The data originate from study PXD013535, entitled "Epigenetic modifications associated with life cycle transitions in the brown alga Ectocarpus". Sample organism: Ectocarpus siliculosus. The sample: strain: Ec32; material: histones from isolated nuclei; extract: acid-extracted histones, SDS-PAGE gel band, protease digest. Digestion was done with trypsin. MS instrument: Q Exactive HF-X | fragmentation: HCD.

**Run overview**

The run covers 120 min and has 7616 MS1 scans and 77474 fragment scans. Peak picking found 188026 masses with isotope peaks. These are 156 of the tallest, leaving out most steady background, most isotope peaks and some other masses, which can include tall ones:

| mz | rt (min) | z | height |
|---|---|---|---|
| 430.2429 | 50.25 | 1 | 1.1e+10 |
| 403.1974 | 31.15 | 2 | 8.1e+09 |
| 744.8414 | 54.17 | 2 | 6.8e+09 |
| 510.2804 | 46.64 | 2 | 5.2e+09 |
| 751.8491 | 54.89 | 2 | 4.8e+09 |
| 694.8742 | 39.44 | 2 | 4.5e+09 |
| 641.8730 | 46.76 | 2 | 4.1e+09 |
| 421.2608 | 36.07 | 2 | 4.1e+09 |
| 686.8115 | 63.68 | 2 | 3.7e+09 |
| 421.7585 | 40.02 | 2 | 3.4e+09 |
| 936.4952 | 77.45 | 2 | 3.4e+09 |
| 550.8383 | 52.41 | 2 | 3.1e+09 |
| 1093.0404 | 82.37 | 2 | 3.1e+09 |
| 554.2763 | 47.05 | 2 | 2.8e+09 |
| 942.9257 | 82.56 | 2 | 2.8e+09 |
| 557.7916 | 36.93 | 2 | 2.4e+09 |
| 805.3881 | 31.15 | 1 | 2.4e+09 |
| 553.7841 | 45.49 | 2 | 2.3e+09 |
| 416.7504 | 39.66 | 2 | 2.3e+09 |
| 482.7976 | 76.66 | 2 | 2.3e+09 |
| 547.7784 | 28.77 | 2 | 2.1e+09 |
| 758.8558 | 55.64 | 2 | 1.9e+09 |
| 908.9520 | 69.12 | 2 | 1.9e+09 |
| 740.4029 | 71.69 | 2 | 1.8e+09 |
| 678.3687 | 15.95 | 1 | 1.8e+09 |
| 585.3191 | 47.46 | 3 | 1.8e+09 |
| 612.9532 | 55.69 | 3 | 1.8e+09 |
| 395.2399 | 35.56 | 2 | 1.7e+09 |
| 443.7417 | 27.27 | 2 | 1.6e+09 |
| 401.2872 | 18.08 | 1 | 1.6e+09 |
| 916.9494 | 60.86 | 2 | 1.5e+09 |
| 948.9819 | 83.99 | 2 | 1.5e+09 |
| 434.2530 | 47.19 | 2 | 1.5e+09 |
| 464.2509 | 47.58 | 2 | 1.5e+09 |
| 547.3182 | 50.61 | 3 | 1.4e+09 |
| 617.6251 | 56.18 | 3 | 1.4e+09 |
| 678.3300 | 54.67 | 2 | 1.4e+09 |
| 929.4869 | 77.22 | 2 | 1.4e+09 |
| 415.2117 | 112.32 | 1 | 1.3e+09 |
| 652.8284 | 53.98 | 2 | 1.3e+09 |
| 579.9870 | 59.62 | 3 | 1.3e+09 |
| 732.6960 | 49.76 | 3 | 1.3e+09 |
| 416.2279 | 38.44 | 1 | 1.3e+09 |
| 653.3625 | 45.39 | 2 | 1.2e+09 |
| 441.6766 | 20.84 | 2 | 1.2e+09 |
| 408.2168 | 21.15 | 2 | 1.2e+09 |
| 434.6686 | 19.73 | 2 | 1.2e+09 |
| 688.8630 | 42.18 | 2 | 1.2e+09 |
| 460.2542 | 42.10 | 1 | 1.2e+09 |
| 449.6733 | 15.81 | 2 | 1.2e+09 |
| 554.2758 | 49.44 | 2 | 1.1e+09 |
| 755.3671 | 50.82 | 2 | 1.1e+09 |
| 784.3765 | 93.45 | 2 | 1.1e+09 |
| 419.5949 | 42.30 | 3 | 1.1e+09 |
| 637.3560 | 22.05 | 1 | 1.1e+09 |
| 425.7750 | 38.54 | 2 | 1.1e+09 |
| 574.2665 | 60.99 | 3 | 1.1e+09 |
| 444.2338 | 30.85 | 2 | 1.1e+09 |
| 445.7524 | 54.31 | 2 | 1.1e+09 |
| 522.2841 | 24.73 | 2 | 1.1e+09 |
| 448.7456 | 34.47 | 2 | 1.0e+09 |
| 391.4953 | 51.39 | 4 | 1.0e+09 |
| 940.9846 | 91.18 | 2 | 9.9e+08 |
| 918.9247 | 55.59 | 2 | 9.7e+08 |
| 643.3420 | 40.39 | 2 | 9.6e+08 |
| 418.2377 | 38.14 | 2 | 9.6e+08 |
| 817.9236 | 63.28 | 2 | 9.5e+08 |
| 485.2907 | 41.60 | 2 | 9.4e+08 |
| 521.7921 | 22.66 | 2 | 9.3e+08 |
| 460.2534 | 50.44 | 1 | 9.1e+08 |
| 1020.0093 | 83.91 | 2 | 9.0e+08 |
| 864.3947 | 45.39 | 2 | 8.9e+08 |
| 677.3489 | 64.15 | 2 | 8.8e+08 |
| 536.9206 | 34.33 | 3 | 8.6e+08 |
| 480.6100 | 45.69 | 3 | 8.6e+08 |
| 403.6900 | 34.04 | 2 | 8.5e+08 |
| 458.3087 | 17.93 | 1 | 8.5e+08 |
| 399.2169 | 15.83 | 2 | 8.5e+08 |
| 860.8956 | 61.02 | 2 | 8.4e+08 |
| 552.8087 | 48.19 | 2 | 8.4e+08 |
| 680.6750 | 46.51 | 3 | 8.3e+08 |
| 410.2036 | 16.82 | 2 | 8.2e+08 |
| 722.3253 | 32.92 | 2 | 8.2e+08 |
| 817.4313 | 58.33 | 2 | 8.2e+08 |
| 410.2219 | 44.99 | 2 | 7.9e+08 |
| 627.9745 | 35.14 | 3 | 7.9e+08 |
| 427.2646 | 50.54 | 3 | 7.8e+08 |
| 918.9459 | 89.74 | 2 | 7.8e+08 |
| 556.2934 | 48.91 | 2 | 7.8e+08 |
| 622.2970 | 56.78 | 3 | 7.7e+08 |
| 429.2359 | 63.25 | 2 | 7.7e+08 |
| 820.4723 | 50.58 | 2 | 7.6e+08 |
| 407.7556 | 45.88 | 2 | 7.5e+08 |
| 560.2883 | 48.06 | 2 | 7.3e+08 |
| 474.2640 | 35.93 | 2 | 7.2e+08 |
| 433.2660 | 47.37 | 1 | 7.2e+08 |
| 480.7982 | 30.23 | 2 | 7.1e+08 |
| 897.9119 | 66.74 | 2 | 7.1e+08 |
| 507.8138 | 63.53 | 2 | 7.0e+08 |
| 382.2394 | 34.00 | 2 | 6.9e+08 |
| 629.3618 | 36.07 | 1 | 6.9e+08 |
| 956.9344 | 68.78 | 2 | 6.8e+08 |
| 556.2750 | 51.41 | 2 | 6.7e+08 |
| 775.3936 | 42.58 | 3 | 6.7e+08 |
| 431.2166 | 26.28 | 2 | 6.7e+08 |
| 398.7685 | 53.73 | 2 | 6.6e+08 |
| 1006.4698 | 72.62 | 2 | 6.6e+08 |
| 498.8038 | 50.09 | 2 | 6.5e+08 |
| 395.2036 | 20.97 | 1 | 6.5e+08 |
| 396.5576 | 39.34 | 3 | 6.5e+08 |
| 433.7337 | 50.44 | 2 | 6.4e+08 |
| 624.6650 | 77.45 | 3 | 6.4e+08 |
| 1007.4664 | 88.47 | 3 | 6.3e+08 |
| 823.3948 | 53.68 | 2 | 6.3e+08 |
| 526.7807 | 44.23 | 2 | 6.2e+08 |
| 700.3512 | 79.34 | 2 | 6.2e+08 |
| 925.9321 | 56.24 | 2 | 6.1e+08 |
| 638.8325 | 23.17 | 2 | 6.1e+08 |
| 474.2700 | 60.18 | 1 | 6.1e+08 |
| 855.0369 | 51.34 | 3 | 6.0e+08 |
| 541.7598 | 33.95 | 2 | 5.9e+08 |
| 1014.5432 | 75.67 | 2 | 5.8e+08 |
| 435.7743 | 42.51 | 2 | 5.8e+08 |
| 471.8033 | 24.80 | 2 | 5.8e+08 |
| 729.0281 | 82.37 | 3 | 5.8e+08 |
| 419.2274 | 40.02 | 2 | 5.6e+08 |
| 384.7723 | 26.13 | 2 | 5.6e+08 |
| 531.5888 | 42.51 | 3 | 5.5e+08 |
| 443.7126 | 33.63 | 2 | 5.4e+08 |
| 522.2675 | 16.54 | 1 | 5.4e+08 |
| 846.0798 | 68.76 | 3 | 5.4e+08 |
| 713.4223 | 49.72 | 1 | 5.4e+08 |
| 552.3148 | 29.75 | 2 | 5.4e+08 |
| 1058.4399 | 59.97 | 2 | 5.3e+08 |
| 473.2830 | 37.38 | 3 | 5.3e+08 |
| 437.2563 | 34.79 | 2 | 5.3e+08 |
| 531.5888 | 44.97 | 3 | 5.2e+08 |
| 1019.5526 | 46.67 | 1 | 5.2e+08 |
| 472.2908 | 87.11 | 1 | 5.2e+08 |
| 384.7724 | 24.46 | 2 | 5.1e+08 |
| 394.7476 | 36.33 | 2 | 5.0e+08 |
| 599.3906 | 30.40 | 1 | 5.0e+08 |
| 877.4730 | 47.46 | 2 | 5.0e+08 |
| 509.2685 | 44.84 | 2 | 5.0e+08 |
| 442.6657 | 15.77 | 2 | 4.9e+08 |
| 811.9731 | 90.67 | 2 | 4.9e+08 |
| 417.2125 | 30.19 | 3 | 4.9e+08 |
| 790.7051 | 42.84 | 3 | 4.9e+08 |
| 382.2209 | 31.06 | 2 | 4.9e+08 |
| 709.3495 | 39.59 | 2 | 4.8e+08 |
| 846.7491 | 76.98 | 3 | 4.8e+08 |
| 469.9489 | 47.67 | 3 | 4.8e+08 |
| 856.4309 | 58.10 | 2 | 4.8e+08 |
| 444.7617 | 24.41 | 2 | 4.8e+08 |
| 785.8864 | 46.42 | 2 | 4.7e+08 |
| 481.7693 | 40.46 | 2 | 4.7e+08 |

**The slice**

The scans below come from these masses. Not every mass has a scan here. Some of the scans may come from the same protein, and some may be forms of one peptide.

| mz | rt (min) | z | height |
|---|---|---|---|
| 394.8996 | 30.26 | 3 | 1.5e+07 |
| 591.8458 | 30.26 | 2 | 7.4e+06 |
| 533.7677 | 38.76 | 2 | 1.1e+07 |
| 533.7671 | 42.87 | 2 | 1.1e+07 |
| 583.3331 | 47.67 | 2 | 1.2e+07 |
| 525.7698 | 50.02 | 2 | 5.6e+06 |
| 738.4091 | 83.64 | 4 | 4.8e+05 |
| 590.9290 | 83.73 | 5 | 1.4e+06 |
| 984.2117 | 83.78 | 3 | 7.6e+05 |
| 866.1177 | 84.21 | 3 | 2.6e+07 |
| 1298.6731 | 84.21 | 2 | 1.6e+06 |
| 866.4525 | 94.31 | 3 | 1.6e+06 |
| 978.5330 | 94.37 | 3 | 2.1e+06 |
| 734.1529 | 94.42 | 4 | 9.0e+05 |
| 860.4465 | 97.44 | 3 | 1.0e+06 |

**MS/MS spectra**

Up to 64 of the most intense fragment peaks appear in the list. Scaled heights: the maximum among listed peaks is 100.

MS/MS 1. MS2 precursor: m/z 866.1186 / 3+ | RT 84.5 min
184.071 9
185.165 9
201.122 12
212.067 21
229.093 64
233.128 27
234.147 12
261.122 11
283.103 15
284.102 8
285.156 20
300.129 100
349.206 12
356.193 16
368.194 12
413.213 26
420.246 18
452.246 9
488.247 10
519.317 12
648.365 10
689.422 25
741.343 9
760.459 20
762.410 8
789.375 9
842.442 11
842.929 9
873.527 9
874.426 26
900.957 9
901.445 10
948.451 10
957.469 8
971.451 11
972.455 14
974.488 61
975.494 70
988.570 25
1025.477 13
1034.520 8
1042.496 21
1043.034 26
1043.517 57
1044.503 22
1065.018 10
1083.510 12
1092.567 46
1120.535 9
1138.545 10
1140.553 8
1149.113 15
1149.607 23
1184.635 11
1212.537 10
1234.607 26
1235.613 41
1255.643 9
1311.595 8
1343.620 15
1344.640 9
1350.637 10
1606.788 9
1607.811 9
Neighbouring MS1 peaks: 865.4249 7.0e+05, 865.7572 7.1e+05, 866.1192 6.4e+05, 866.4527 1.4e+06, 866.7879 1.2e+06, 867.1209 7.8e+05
Annotated peaks: 300.129 is b3+ | 229.093 is b2+ | 1092.567 is y21++ | 1043.034 is y20++ | 413.213 is b4+ | 1234.607 is b12-H2O+ | 689.422 is y7+ | 988.570 is y10+ | 1149.607 is y22++ isotope | 212.067 is b2-NH3+ | 285.156 is internal-GNI | 760.459 is y8+ | 420.246 is y4+ | 283.103 is b3-NH3+ | 1149.113 is y22++ | 349.206 is y3+ | 519.317 is y5+ | 1184.635 is y23++ | 873.527 is y9+ | 1120.535 is b11-NH3+ | 900.957 is y17++ | 1034.520 is y20-NH3++
Top hit: NNAIVGNIGHFDNEIDLAGLVATTK 99%
Protein: Adenosylhomocysteinase (SAH1, D7G8Q4)

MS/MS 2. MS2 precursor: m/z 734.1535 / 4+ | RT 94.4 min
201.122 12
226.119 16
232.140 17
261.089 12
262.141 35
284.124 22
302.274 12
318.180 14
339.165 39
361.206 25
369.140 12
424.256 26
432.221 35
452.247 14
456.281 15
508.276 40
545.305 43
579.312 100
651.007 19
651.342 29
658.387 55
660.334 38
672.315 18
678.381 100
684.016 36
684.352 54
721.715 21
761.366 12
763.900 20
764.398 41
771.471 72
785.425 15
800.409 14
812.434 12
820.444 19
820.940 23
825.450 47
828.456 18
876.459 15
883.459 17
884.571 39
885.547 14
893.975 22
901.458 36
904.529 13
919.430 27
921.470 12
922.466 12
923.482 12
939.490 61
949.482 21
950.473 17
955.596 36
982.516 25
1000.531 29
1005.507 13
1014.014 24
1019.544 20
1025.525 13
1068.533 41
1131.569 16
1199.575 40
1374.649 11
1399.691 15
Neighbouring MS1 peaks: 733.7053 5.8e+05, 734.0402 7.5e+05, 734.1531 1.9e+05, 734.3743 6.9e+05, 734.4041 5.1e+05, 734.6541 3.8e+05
Annotated peaks: 771.471 is y7+ | 658.387 is y6+ | 684.352 is b18+++ isotope | 545.305 is y5+ | 339.165 is b3+ | 884.571 is y8+ | 660.334 is b17+++ | 684.016 is b18+++ | 955.596 is y9+ | 432.221 is y4+ | 424.256 is a4+ | 820.940 is y15++ isotope | 893.975 is y16++ | 721.715 is b19+++ | 763.900 is y14++ | 1019.544 is b9+ | 820.444 is y15++ | 232.140 is y2+ | 785.425 is y21+++ | 452.247 is b4+ | 904.529 is b8+ | 1025.525 is b18++ | 921.470 is b16++
Top hit: [Gln->pyro-Glu]-QLNIKPQVDKFIFDDGHAIILLAEGR 99%
Protein: Adenosylhomocysteinase (SAH1, D7G8Q4)
Apparently also in the isolation window: ATEEQLKTVMENFVAFVDK, charge 3, m/z 733.71; its peaks: 262.141 is y2+ | 361.206 is y3+ | 508.276 is y4+ | 579.312 is y5+ | 672.315 is b6+ | 678.381 is y6+ | 800.409 is b7+ | 825.450 is y7+ | 901.458 is b8+ | 939.490 is y8+ | 1000.531 is b9+ | 1068.533 is y9+ | 1131.569 is b10+ | 1199.575 is y10+ | 1374.649 is b12+ | 1399.691 is y12+

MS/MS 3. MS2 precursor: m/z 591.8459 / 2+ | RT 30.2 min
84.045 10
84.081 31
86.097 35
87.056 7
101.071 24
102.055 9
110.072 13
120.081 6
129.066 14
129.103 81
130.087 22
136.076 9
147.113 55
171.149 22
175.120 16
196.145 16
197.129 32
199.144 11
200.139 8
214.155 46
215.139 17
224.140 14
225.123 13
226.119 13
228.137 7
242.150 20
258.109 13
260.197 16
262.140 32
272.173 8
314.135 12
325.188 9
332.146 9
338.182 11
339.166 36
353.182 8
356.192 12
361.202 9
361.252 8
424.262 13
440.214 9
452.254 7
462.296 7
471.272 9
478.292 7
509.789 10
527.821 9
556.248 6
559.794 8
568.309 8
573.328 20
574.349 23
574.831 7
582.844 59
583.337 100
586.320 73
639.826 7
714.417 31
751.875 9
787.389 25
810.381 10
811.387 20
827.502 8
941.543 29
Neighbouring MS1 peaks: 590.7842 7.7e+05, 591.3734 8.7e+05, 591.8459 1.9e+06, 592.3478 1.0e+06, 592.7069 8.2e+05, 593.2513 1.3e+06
Annotated peaks: 583.337 is prec-NH3++ | 129.103 is y1-H2O+ | 586.320 is y5+ | 582.844 is prec-H2O++ | 147.113 is y1+ | 214.155 is a2+ | 339.166 is b3-NH3+ | 86.097 is immonium L/I | 262.140 is y2+ | 714.417 is y6+ | 84.081 is immonium K-NH3 | 941.543 is y8+ | 101.071 is a1+ | 130.087 is y1-NH3+ | 242.150 is b2+ | 224.140 is b2-H2O+ | 225.123 is b2-NH3+ | 226.119 is internal-PQ | 356.192 is b3+ | 338.182 is b3-H2O+ | 84.045 is immonium Q-NH3 | 509.789 is b9-H2O++ | 325.188 is internal-PQV | 527.821 is y9++ | 471.272 is y8++ | 440.214 is internal-PQVD | 827.502 is y7+ | 568.309 is y5-H2O+ | 200.139 is internal-LN-CO | 87.056 is immonium N | 452.254 is b4-NH3+ | 228.137 is internal-LN
Top hit: QLNIKPQVDK 99%
Protein: Adenosylhomocysteinase (SAH1, D7G8Q4)

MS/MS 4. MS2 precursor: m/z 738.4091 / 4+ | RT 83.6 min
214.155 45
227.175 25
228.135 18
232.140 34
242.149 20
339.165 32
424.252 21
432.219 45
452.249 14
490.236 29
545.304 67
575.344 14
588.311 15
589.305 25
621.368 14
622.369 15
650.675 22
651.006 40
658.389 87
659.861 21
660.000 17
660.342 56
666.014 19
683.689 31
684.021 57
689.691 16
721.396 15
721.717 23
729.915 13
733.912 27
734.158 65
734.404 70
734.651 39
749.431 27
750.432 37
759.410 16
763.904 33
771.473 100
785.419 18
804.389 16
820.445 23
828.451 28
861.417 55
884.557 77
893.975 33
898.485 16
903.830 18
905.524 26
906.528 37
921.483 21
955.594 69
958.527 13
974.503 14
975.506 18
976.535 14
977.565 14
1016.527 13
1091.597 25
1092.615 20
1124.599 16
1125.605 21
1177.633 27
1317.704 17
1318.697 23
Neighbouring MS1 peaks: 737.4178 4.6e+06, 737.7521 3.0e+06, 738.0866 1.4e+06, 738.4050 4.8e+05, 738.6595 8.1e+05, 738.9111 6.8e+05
Against scan 2, this peptide measures about 17.02 Da heavier. The peaks in common include that scan's y6+, y7+, y8+, y9+, y14++, y15++, y16++ and y21+++. Moved by the same mass, divided by the ion's charge: that scan's b17+++ to 666.014, b18+++ to 689.691.
Annotated peaks: 771.473 is y7+ | 658.389 is y6+ | 884.557 is y8+ | 734.404 is prec-NH3++++ isotope | 955.594 is y9+ | 545.304 is y5+ | 734.158 is prec-NH3++++ | 214.155 is a2+ | 432.219 is y4+ | 734.651 is prec-NH3++++ 2nd isotope | 232.140 is y2+ | 763.904 is y14++ | 893.975 is y16++ | 339.165 is b3-NH3+ | 733.912 is prec-H2O++++ | 1177.633 is y21++ | 227.175 is internal-II | 820.445 is y15++ | 921.483 is b16-NH3++ | 242.149 is b2+ | 666.014 is b17+++ | 903.830 is y24+++ | 228.135 is internal-LN | 785.419 is y21+++ | 689.691 is b18+++ | 575.344 is y11++ | 452.249 is b4-NH3+
Top hit: QLNIKPQVDKFIFDDGHAIILLAEGR 99%
Protein: Adenosylhomocysteinase (SAH1, D7G8Q4)

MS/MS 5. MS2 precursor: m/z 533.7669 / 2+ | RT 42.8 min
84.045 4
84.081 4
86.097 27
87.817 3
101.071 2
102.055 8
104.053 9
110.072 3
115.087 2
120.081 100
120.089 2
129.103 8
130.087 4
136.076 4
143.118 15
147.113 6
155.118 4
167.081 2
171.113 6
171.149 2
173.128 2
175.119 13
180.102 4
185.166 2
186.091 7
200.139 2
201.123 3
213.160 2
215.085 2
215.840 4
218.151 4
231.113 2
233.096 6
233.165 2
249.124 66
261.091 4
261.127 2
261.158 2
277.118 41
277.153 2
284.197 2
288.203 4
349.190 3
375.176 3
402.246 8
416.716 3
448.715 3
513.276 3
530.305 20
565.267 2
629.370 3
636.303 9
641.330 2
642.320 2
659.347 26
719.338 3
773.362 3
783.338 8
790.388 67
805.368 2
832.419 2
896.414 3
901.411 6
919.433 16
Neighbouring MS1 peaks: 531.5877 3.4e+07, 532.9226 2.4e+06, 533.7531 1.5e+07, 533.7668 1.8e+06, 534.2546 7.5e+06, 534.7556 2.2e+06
Annotated peaks: 86.097 is immonium L/I | 143.118 is a2+ | 104.053 is immonium M | 636.303 is y6+ | 783.338 is y7+ | 129.103 is y1-H2O+ | 171.113 is b2+ | 147.113 is y1+ | 218.151 is y2+ | 84.081 is immonium K-NH3 | 130.087 is y1-NH3+ | 896.414 is y8+ | 719.338 is y7-CH4SO+ | 349.190 is y3+ | 416.716 is y8-CH4SO++ | 448.715 is y8++ | 201.123 is y2-NH3+ | 284.197 is b3+ | 200.139 is y2-H2O+ | 832.419 is y8-CH4SO+ | 565.267 is y5+
Top hit: GIIM[Oxidation]ATDMAK 99%
Protein: Adenosylhomocysteinase (SAH1, D7G8Q4)
Apparently also in the isolation window: FEMEQNLR, charge 2, m/z 533.75; its peaks: 175.119 is y1+ | 277.118 is b2+ | 288.203 is y2+ | 402.246 is y3+ | 530.305 is y4+ | 659.347 is y5+ | 790.388 is y6+ | 919.433 is y7+

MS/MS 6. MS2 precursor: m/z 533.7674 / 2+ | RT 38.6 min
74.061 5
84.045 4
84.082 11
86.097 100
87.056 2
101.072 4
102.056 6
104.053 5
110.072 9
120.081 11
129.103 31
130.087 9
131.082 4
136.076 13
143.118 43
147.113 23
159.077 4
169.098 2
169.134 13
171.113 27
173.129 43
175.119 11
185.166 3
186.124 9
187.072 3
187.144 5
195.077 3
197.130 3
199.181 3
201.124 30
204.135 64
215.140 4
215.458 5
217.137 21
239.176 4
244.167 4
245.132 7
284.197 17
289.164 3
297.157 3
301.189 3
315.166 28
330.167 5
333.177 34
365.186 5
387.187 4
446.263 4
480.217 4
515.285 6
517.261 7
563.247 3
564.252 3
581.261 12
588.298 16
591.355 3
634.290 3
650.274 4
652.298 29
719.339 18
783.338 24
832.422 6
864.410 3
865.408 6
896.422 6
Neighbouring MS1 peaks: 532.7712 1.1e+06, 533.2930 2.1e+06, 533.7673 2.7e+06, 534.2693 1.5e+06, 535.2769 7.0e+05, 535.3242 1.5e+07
The same precursor as scan 5, but 4 min earlier. A modification may sit on another residue here, which would move the fragments between the two sites. The peaks in common include that scan's b2+, b3+, y1+, y7+ and y8+.
Annotated peaks: 86.097 is immonium L/I | 143.118 is a2+ | 129.103 is y1-H2O+ | 201.124 is y2-NH3+ | 652.298 is y6+ | 171.113 is b2+ | 783.338 is y7+ | 147.113 is y1+ | 217.137 is internal-IM-CO | 719.339 is y7-CH4SO+ | 284.197 is b3+ | 588.298 is y6-CH4SO+ | 581.261 is y5+ | 84.082 is immonium K-NH3 | 130.087 is y1-NH3+ | 245.132 is internal-IM | 517.261 is y5-CH4SO+ | 832.422 is y8-CH4SO+ | 896.422 is y8+ | 365.186 is y3+ | 104.053 is immonium M | 74.061 is immonium T | 480.217 is y4+ | 301.189 is y3-CH4SO+ | 563.247 is y5-H2O+ | 634.290 is y6-H2O+
Top hit: GIIMATDM[Oxidation]AK 99%
Protein: Adenosylhomocysteinase (SAH1, D7G8Q4)

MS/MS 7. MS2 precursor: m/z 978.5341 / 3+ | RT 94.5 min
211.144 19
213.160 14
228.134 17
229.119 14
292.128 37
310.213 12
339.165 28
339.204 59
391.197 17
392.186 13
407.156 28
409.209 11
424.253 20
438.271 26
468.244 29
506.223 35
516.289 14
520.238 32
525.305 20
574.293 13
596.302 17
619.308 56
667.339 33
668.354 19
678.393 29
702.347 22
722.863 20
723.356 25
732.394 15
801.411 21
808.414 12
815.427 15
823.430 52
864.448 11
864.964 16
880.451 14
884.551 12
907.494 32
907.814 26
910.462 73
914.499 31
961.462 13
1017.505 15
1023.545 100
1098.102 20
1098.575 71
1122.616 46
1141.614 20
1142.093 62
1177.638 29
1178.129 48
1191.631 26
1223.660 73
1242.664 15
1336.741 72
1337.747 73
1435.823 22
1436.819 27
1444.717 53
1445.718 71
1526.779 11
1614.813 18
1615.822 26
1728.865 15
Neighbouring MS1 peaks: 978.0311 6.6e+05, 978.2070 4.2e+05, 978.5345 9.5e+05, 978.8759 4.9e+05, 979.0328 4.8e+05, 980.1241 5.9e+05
Annotated peaks: 339.204 is b6++ | 1177.638 is y21++ | 339.165 is b3+ | 1242.664 is b22-H2O++ | 884.551 is y8+ | 1526.779 is y14+
Top hit: [Gln->pyro-Glu]-QLNIKPQVDKFIFDDGHAIILLAEGR 60%
Protein: Adenosylhomocysteinase (SAH1, D7G8Q4), if the peptide is right
Apparently also in the isolation window: IDYQVLTVLSGVAQSAYK, charge 2, m/z 978.03; its peaks: 229.119 is b2+ | 468.244 is y4+ | 520.238 is b4+ | 596.302 is y5+ | 619.308 is b5+ | 667.339 is y6+ | 732.394 is b6+ | 823.430 is y8+ | 910.462 is y9+ | 1023.545 is y10+ | 1122.616 is y11+ | 1223.660 is y12+ | 1336.741 is y13+

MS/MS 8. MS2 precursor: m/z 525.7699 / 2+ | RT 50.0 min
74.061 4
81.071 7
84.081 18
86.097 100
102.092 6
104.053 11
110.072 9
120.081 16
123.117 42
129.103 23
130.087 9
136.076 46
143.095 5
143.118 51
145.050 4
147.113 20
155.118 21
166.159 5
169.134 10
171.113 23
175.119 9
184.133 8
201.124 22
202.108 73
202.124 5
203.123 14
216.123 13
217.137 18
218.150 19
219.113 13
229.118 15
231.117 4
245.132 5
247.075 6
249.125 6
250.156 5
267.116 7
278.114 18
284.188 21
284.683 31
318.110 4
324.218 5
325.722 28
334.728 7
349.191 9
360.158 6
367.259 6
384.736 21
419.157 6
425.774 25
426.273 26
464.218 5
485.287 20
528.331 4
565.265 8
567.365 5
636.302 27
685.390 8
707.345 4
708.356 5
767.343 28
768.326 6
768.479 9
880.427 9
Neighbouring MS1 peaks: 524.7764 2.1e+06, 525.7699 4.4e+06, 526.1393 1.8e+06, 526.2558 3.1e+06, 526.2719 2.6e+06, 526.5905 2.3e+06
Relative to scan 5, the neutral mass is about 15.99 Da lighter. Shared peaks include scan 5's b2+, y1+, y2+, y3+, y5+ and y6+. Moved by the same mass: scan 5's y7+ to 767.343, y8+ to 880.427.
Annotated peaks: 86.097 is immonium L/I | 143.118 is a2+ | 767.343 is y7+ | 636.302 is y6+ | 129.103 is y1-H2O+ | 171.113 is b2+ | 201.124 is y2-NH3+ | 147.113 is y1+ | 218.150 is y2+ | 84.081 is immonium K-NH3 | 104.053 is immonium M | 130.087 is y1-NH3+ | 349.191 is y3+ | 880.427 is y8+ | 565.265 is y5+ | 419.157 is internal-MATD | 464.218 is y4+ | 74.061 is immonium T | 318.110 is internal-DMA
Top hit: GIIMATDMAK 99%
Protein: Adenosylhomocysteinase (SAH1, D7G8Q4)

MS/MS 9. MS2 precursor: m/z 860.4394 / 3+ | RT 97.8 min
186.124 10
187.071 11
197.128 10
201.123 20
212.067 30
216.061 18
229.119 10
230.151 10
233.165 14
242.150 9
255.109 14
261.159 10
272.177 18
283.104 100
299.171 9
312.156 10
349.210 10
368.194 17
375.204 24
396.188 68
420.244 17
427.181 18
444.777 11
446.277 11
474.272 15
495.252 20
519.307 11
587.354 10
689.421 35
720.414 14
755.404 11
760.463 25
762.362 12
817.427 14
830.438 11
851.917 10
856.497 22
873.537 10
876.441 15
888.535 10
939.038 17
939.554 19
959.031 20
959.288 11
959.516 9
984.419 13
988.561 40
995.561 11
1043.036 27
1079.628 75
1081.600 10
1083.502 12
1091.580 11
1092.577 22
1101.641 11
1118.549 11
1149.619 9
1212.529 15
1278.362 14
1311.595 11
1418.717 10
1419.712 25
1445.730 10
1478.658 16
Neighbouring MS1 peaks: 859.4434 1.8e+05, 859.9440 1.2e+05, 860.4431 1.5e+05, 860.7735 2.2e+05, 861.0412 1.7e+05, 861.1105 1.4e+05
Annotated peaks: 283.104 is b3+ | 396.188 is b4+ | 988.561 is y10+ | 689.421 is y7+ | 212.067 is b2+ | 1043.036 is y20++ | 760.463 is y8+ | 1092.577 is y21++ | 856.497 is y9-NH3+ | 495.252 is b5+ | 201.123 is internal-ID-CO | 420.244 is y4+ | 368.194 is a4+ | 1478.658 is b14+ | 255.109 is a3+ | 519.307 is y5+ | 1101.641 is y11+ | 229.119 is internal-ID | 873.537 is y9+ | 230.151 is y2-H2O+ | 349.210 is y3+ | 242.150 is internal-LAG | 299.171 is internal-NAI
Top hit: N[Ammonia-loss]NAIVGNIGHFDNEIDLAGLVATTK 35%; NN[Ammonia-loss]AIVGNIGHFDNEIDLAGLVATTK 35%
Protein: Adenosylhomocysteinase (SAH1, D7G8Q4), if the peptide is right

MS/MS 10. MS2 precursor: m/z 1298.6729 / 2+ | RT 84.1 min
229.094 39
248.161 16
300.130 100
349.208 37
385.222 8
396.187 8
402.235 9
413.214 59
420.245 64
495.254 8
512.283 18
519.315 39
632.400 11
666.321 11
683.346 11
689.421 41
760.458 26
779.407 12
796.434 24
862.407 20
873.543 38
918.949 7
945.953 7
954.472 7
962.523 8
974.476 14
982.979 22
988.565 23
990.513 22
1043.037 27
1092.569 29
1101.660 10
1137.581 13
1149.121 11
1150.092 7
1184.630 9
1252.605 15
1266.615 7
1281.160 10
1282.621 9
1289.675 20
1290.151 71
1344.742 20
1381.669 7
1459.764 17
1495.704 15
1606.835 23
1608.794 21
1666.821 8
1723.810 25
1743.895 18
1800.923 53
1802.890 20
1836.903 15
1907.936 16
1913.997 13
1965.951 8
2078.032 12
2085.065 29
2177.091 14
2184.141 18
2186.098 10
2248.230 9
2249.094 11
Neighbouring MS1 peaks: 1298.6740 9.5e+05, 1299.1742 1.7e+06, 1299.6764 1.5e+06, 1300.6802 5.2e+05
The same neutral mass as scan 1, in a different charge state and at about the same time. Recurring here: scan 1's y7+, y8+, y9+, y10+, y20++, y21++, y22++ and y23++.
Annotated peaks: 300.130 is b3+ | 1290.151 is prec-NH3++ | 420.245 is y4+ | 413.214 is b4+ | 1800.923 is y17+ | 689.421 is y7+ | 519.315 is y5+ | 229.094 is b2+ | 873.543 is y9+ | 349.208 is y3+ | 2085.065 is y20+ | 1092.569 is y21++ | 1043.037 is y20++ | 760.458 is y8+ | 1723.810 is b16+ | 796.434 is b8+ | 1606.835 is y15+ | 988.565 is y10+ | 990.513 is b10+ | 982.979 is b19++ | 1608.794 is b15+ | 862.407 is b16++ | 1289.675 is prec-H2O++ | 1344.742 is y13+ | 1743.895 is y16+ | 2184.141 is y21+ | 512.283 is b5+ | 1459.764 is y14+ | 248.161 is y2+ | 1907.936 is b18+ | 1495.704 is b14+ | 1836.903 is b17+ | 1252.605 is b12+ | 974.476 is b19-NH3++ | 2177.091 is b21+ | 1137.581 is b11+ | 1913.997 is y18+ | 779.407 is b8-NH3+ | 2078.032 is b20+ | 666.321 is b7-NH3+ | 1149.121 is y22++ | 632.400 is y6+ | 683.346 is b7+ | 1101.660 is y11+ | 1184.630 is y23++ | 402.235 is y4-H2O+ | 962.523 is a10+ | 396.187 is b4-NH3+ | 495.254 is b5-NH3+ | 385.222 is a4+ | 954.472 is b18++ | 918.949 is b17++ | 945.953 is b18-NH3++
Top hit: NNAIVGNIGHFDNEIDLAGLVATTK 99%
Protein: Adenosylhomocysteinase (SAH1, D7G8Q4)

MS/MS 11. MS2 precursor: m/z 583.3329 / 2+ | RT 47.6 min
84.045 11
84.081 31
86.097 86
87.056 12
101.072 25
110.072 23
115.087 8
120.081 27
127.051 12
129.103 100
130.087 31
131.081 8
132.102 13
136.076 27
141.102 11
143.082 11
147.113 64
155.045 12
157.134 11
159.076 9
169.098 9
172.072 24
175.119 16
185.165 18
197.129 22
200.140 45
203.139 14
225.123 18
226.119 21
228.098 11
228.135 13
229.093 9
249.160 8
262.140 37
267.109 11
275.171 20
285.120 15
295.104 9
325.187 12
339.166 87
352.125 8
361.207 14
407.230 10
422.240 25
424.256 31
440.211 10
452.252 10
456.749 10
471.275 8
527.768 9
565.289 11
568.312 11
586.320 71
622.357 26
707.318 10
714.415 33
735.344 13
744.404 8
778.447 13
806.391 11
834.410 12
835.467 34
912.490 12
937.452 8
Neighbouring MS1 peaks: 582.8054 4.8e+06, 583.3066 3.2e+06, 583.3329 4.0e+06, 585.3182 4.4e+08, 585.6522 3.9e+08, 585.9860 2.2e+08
Compared with scan 3, this peptide measures about 17.03 Da lighter. The peaks in common include scan 3's y1+, y2+, y5+, y6+ and y8++. Moved by the same mass: that scan's b2+ to 225.123, b3+ to 339.166.
Annotated peaks: 129.103 is y1-H2O+ | 339.166 is b3+ | 86.097 is immonium L/I | 586.320 is y5+ | 147.113 is y1+ | 262.140 is y2+ | 714.415 is y6+ | 130.087 is y1-NH3+ | 424.256 is a4+ | 84.081 is immonium K-NH3 | 101.072 is immonium Q | 197.129 is a2+ | 225.123 is b2+ | 361.207 is y3+ | 325.187 is internal-PQV | 87.056 is immonium N | 568.312 is y5-H2O+ | 84.045 is a1+ | 440.211 is internal-PQVD | 452.252 is b4+ | 471.275 is y8++
Top hit: [Gln->pyro-Glu]-QLNIKPQVDK 99%
Protein: Adenosylhomocysteinase (SAH1, D7G8Q4)
Apparently also in the isolation window: GNGTGGVSIFGAK, charge 2, m/z 582.81; its peaks: 172.072 is b2+ | 229.093 is b3+ | 275.171 is y3+ | 422.240 is y4+ | 622.357 is y6+ | 778.447 is y8+ | 835.467 is y9+

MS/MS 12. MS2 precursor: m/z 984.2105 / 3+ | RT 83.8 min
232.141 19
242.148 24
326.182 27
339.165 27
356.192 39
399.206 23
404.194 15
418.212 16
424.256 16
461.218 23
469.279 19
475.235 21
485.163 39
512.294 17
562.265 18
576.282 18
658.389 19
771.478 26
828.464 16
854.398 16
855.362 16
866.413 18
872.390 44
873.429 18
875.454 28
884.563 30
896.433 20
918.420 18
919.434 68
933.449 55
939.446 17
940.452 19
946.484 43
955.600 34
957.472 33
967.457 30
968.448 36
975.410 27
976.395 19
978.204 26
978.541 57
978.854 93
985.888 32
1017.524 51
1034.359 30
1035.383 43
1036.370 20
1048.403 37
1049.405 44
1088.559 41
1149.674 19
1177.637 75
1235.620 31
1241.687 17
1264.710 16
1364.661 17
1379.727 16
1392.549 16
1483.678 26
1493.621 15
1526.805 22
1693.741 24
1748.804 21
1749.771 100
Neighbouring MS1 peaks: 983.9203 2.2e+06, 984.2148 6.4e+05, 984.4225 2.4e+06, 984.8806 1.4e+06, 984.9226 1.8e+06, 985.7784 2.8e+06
Same neutral mass as scan 4, in a different charge state and at about the same time. The peaks in common include scan 4's b2+, y2+, y6+, y7+, y8+, y9+ and y21++.
Annotated peaks: 1177.637 is y21++ | 978.541 is prec-NH3+++ | 356.192 is b3+ | 955.600 is y9+ | 884.563 is y8+ | 339.165 is b3-NH3+ | 771.478 is y7+ | 978.204 is prec-H2O+++ | 242.148 is b2+ | 1526.805 is y14+ | 469.279 is b4+ | 658.389 is y6+ | 232.141 is y2+ | 1149.674 is y11+ | 1241.687 is y22++ | 1379.727 is y13+ | 1264.710 is y12+
Top hit: QLNIKPQVDKFIFDDGHAIILLAEGR 99%
Protein: Adenosylhomocysteinase (SAH1, D7G8Q4)

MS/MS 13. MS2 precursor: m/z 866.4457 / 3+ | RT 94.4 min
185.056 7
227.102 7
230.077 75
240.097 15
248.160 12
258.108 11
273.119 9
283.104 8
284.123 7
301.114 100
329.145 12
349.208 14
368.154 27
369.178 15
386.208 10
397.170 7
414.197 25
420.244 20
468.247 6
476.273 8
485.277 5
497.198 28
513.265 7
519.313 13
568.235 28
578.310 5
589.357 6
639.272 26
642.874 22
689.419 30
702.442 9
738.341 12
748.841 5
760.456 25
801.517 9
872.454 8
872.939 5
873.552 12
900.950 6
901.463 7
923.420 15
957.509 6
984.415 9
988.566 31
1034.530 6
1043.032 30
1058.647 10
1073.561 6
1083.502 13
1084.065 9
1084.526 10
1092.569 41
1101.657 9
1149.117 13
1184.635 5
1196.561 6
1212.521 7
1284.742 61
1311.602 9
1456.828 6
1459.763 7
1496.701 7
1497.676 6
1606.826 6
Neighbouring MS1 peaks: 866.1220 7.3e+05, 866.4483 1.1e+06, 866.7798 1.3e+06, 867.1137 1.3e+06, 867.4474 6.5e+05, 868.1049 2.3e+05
Compared with scan 1, the neutral mass is about 0.98 Da heavier. Recurring here: scan 1's y5+, y7+, y8+, y10+, y20++, y21++, y22++ and y23++. Shifted by that mass: scan 1's b2+ to 230.077, b3+ to 301.114, b4+ to 414.197.
Annotated peaks: 301.114 is b3+ | 230.077 is b2+ | 1092.569 is y21++ | 988.566 is y10+ | 1043.032 is y20++ | 689.419 is y7+ | 760.456 is y8+ | 414.197 is b4+ | 420.244 is y4+ | 349.208 is y3+ | 519.313 is y5+ | 1149.117 is y22++ | 248.160 is y2+ | 1101.657 is y11+ | 273.119 is a3+ | 283.104 is b3-H2O+ | 872.454 is y16++ | 513.265 is b5+ | 397.170 is b4-NH3+ | 1459.763 is y14+ | 1606.826 is y15+ | 957.509 is y18++ | 1184.635 is y23++ | 748.841 is b14++
Top hit: NN[Deamidated]AIVGNIGHFDNEIDLAGLVATTK 75%; N[Deamidated]NAIVGNIGHFDNEIDLAGLVATTK 20%
Protein: Adenosylhomocysteinase (SAH1, D7G8Q4)

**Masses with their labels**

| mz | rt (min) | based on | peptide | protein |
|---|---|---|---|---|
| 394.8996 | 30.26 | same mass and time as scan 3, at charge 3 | QLNIKPQVDK | SAH1 |
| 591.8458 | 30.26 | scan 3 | QLNIKPQVDK | SAH1 |
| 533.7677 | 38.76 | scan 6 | GIIMATDM[Oxidation]AK | SAH1 |
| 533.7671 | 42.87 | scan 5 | GIIM[Oxidation]ATDMAK | SAH1 |
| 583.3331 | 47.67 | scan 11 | [Gln->pyro-Glu]-QLNIKPQVDK | SAH1 |
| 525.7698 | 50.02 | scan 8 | GIIMATDMAK | SAH1 |
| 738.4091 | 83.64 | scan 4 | QLNIKPQVDKFIFDDGHAIILLAEGR | SAH1 |
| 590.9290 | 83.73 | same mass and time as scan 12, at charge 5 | QLNIKPQVDKFIFDDGHAIILLAEGR | SAH1 |
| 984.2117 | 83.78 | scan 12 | QLNIKPQVDKFIFDDGHAIILLAEGR | SAH1 |
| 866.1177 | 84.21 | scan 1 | NNAIVGNIGHFDNEIDLAGLVATTK | SAH1 |
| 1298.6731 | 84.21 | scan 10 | NNAIVGNIGHFDNEIDLAGLVATTK | SAH1 |
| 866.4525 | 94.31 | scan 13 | NN[Deamidated]AIVGNIGHFDNEIDLAGLVATTK (site uncertain) | SAH1 |
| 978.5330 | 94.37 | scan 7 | [Gln->pyro-Glu]-QLNIKPQVDKFIFDDGHAIILLAEGR (uncertain) | SAH1, if the peptide is right |
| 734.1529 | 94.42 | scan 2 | [Gln->pyro-Glu]-QLNIKPQVDKFIFDDGHAIILLAEGR | SAH1 |
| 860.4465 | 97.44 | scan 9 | N[Ammonia-loss]NAIVGNIGHFDNEIDLAGLVATTK (only a guess) | SAH1, if the peptide is right |

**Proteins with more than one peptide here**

- Scans 1, 2, 3, 4, 5, 6, 8, 10, 11, 12 and 13: 4 peptides of Adenosylhomocysteinase (SAH1, D7G8Q4). These scans cover residues 325-334 and 337-387 of its 479 residues. Scans 7 and 9 may belong here too.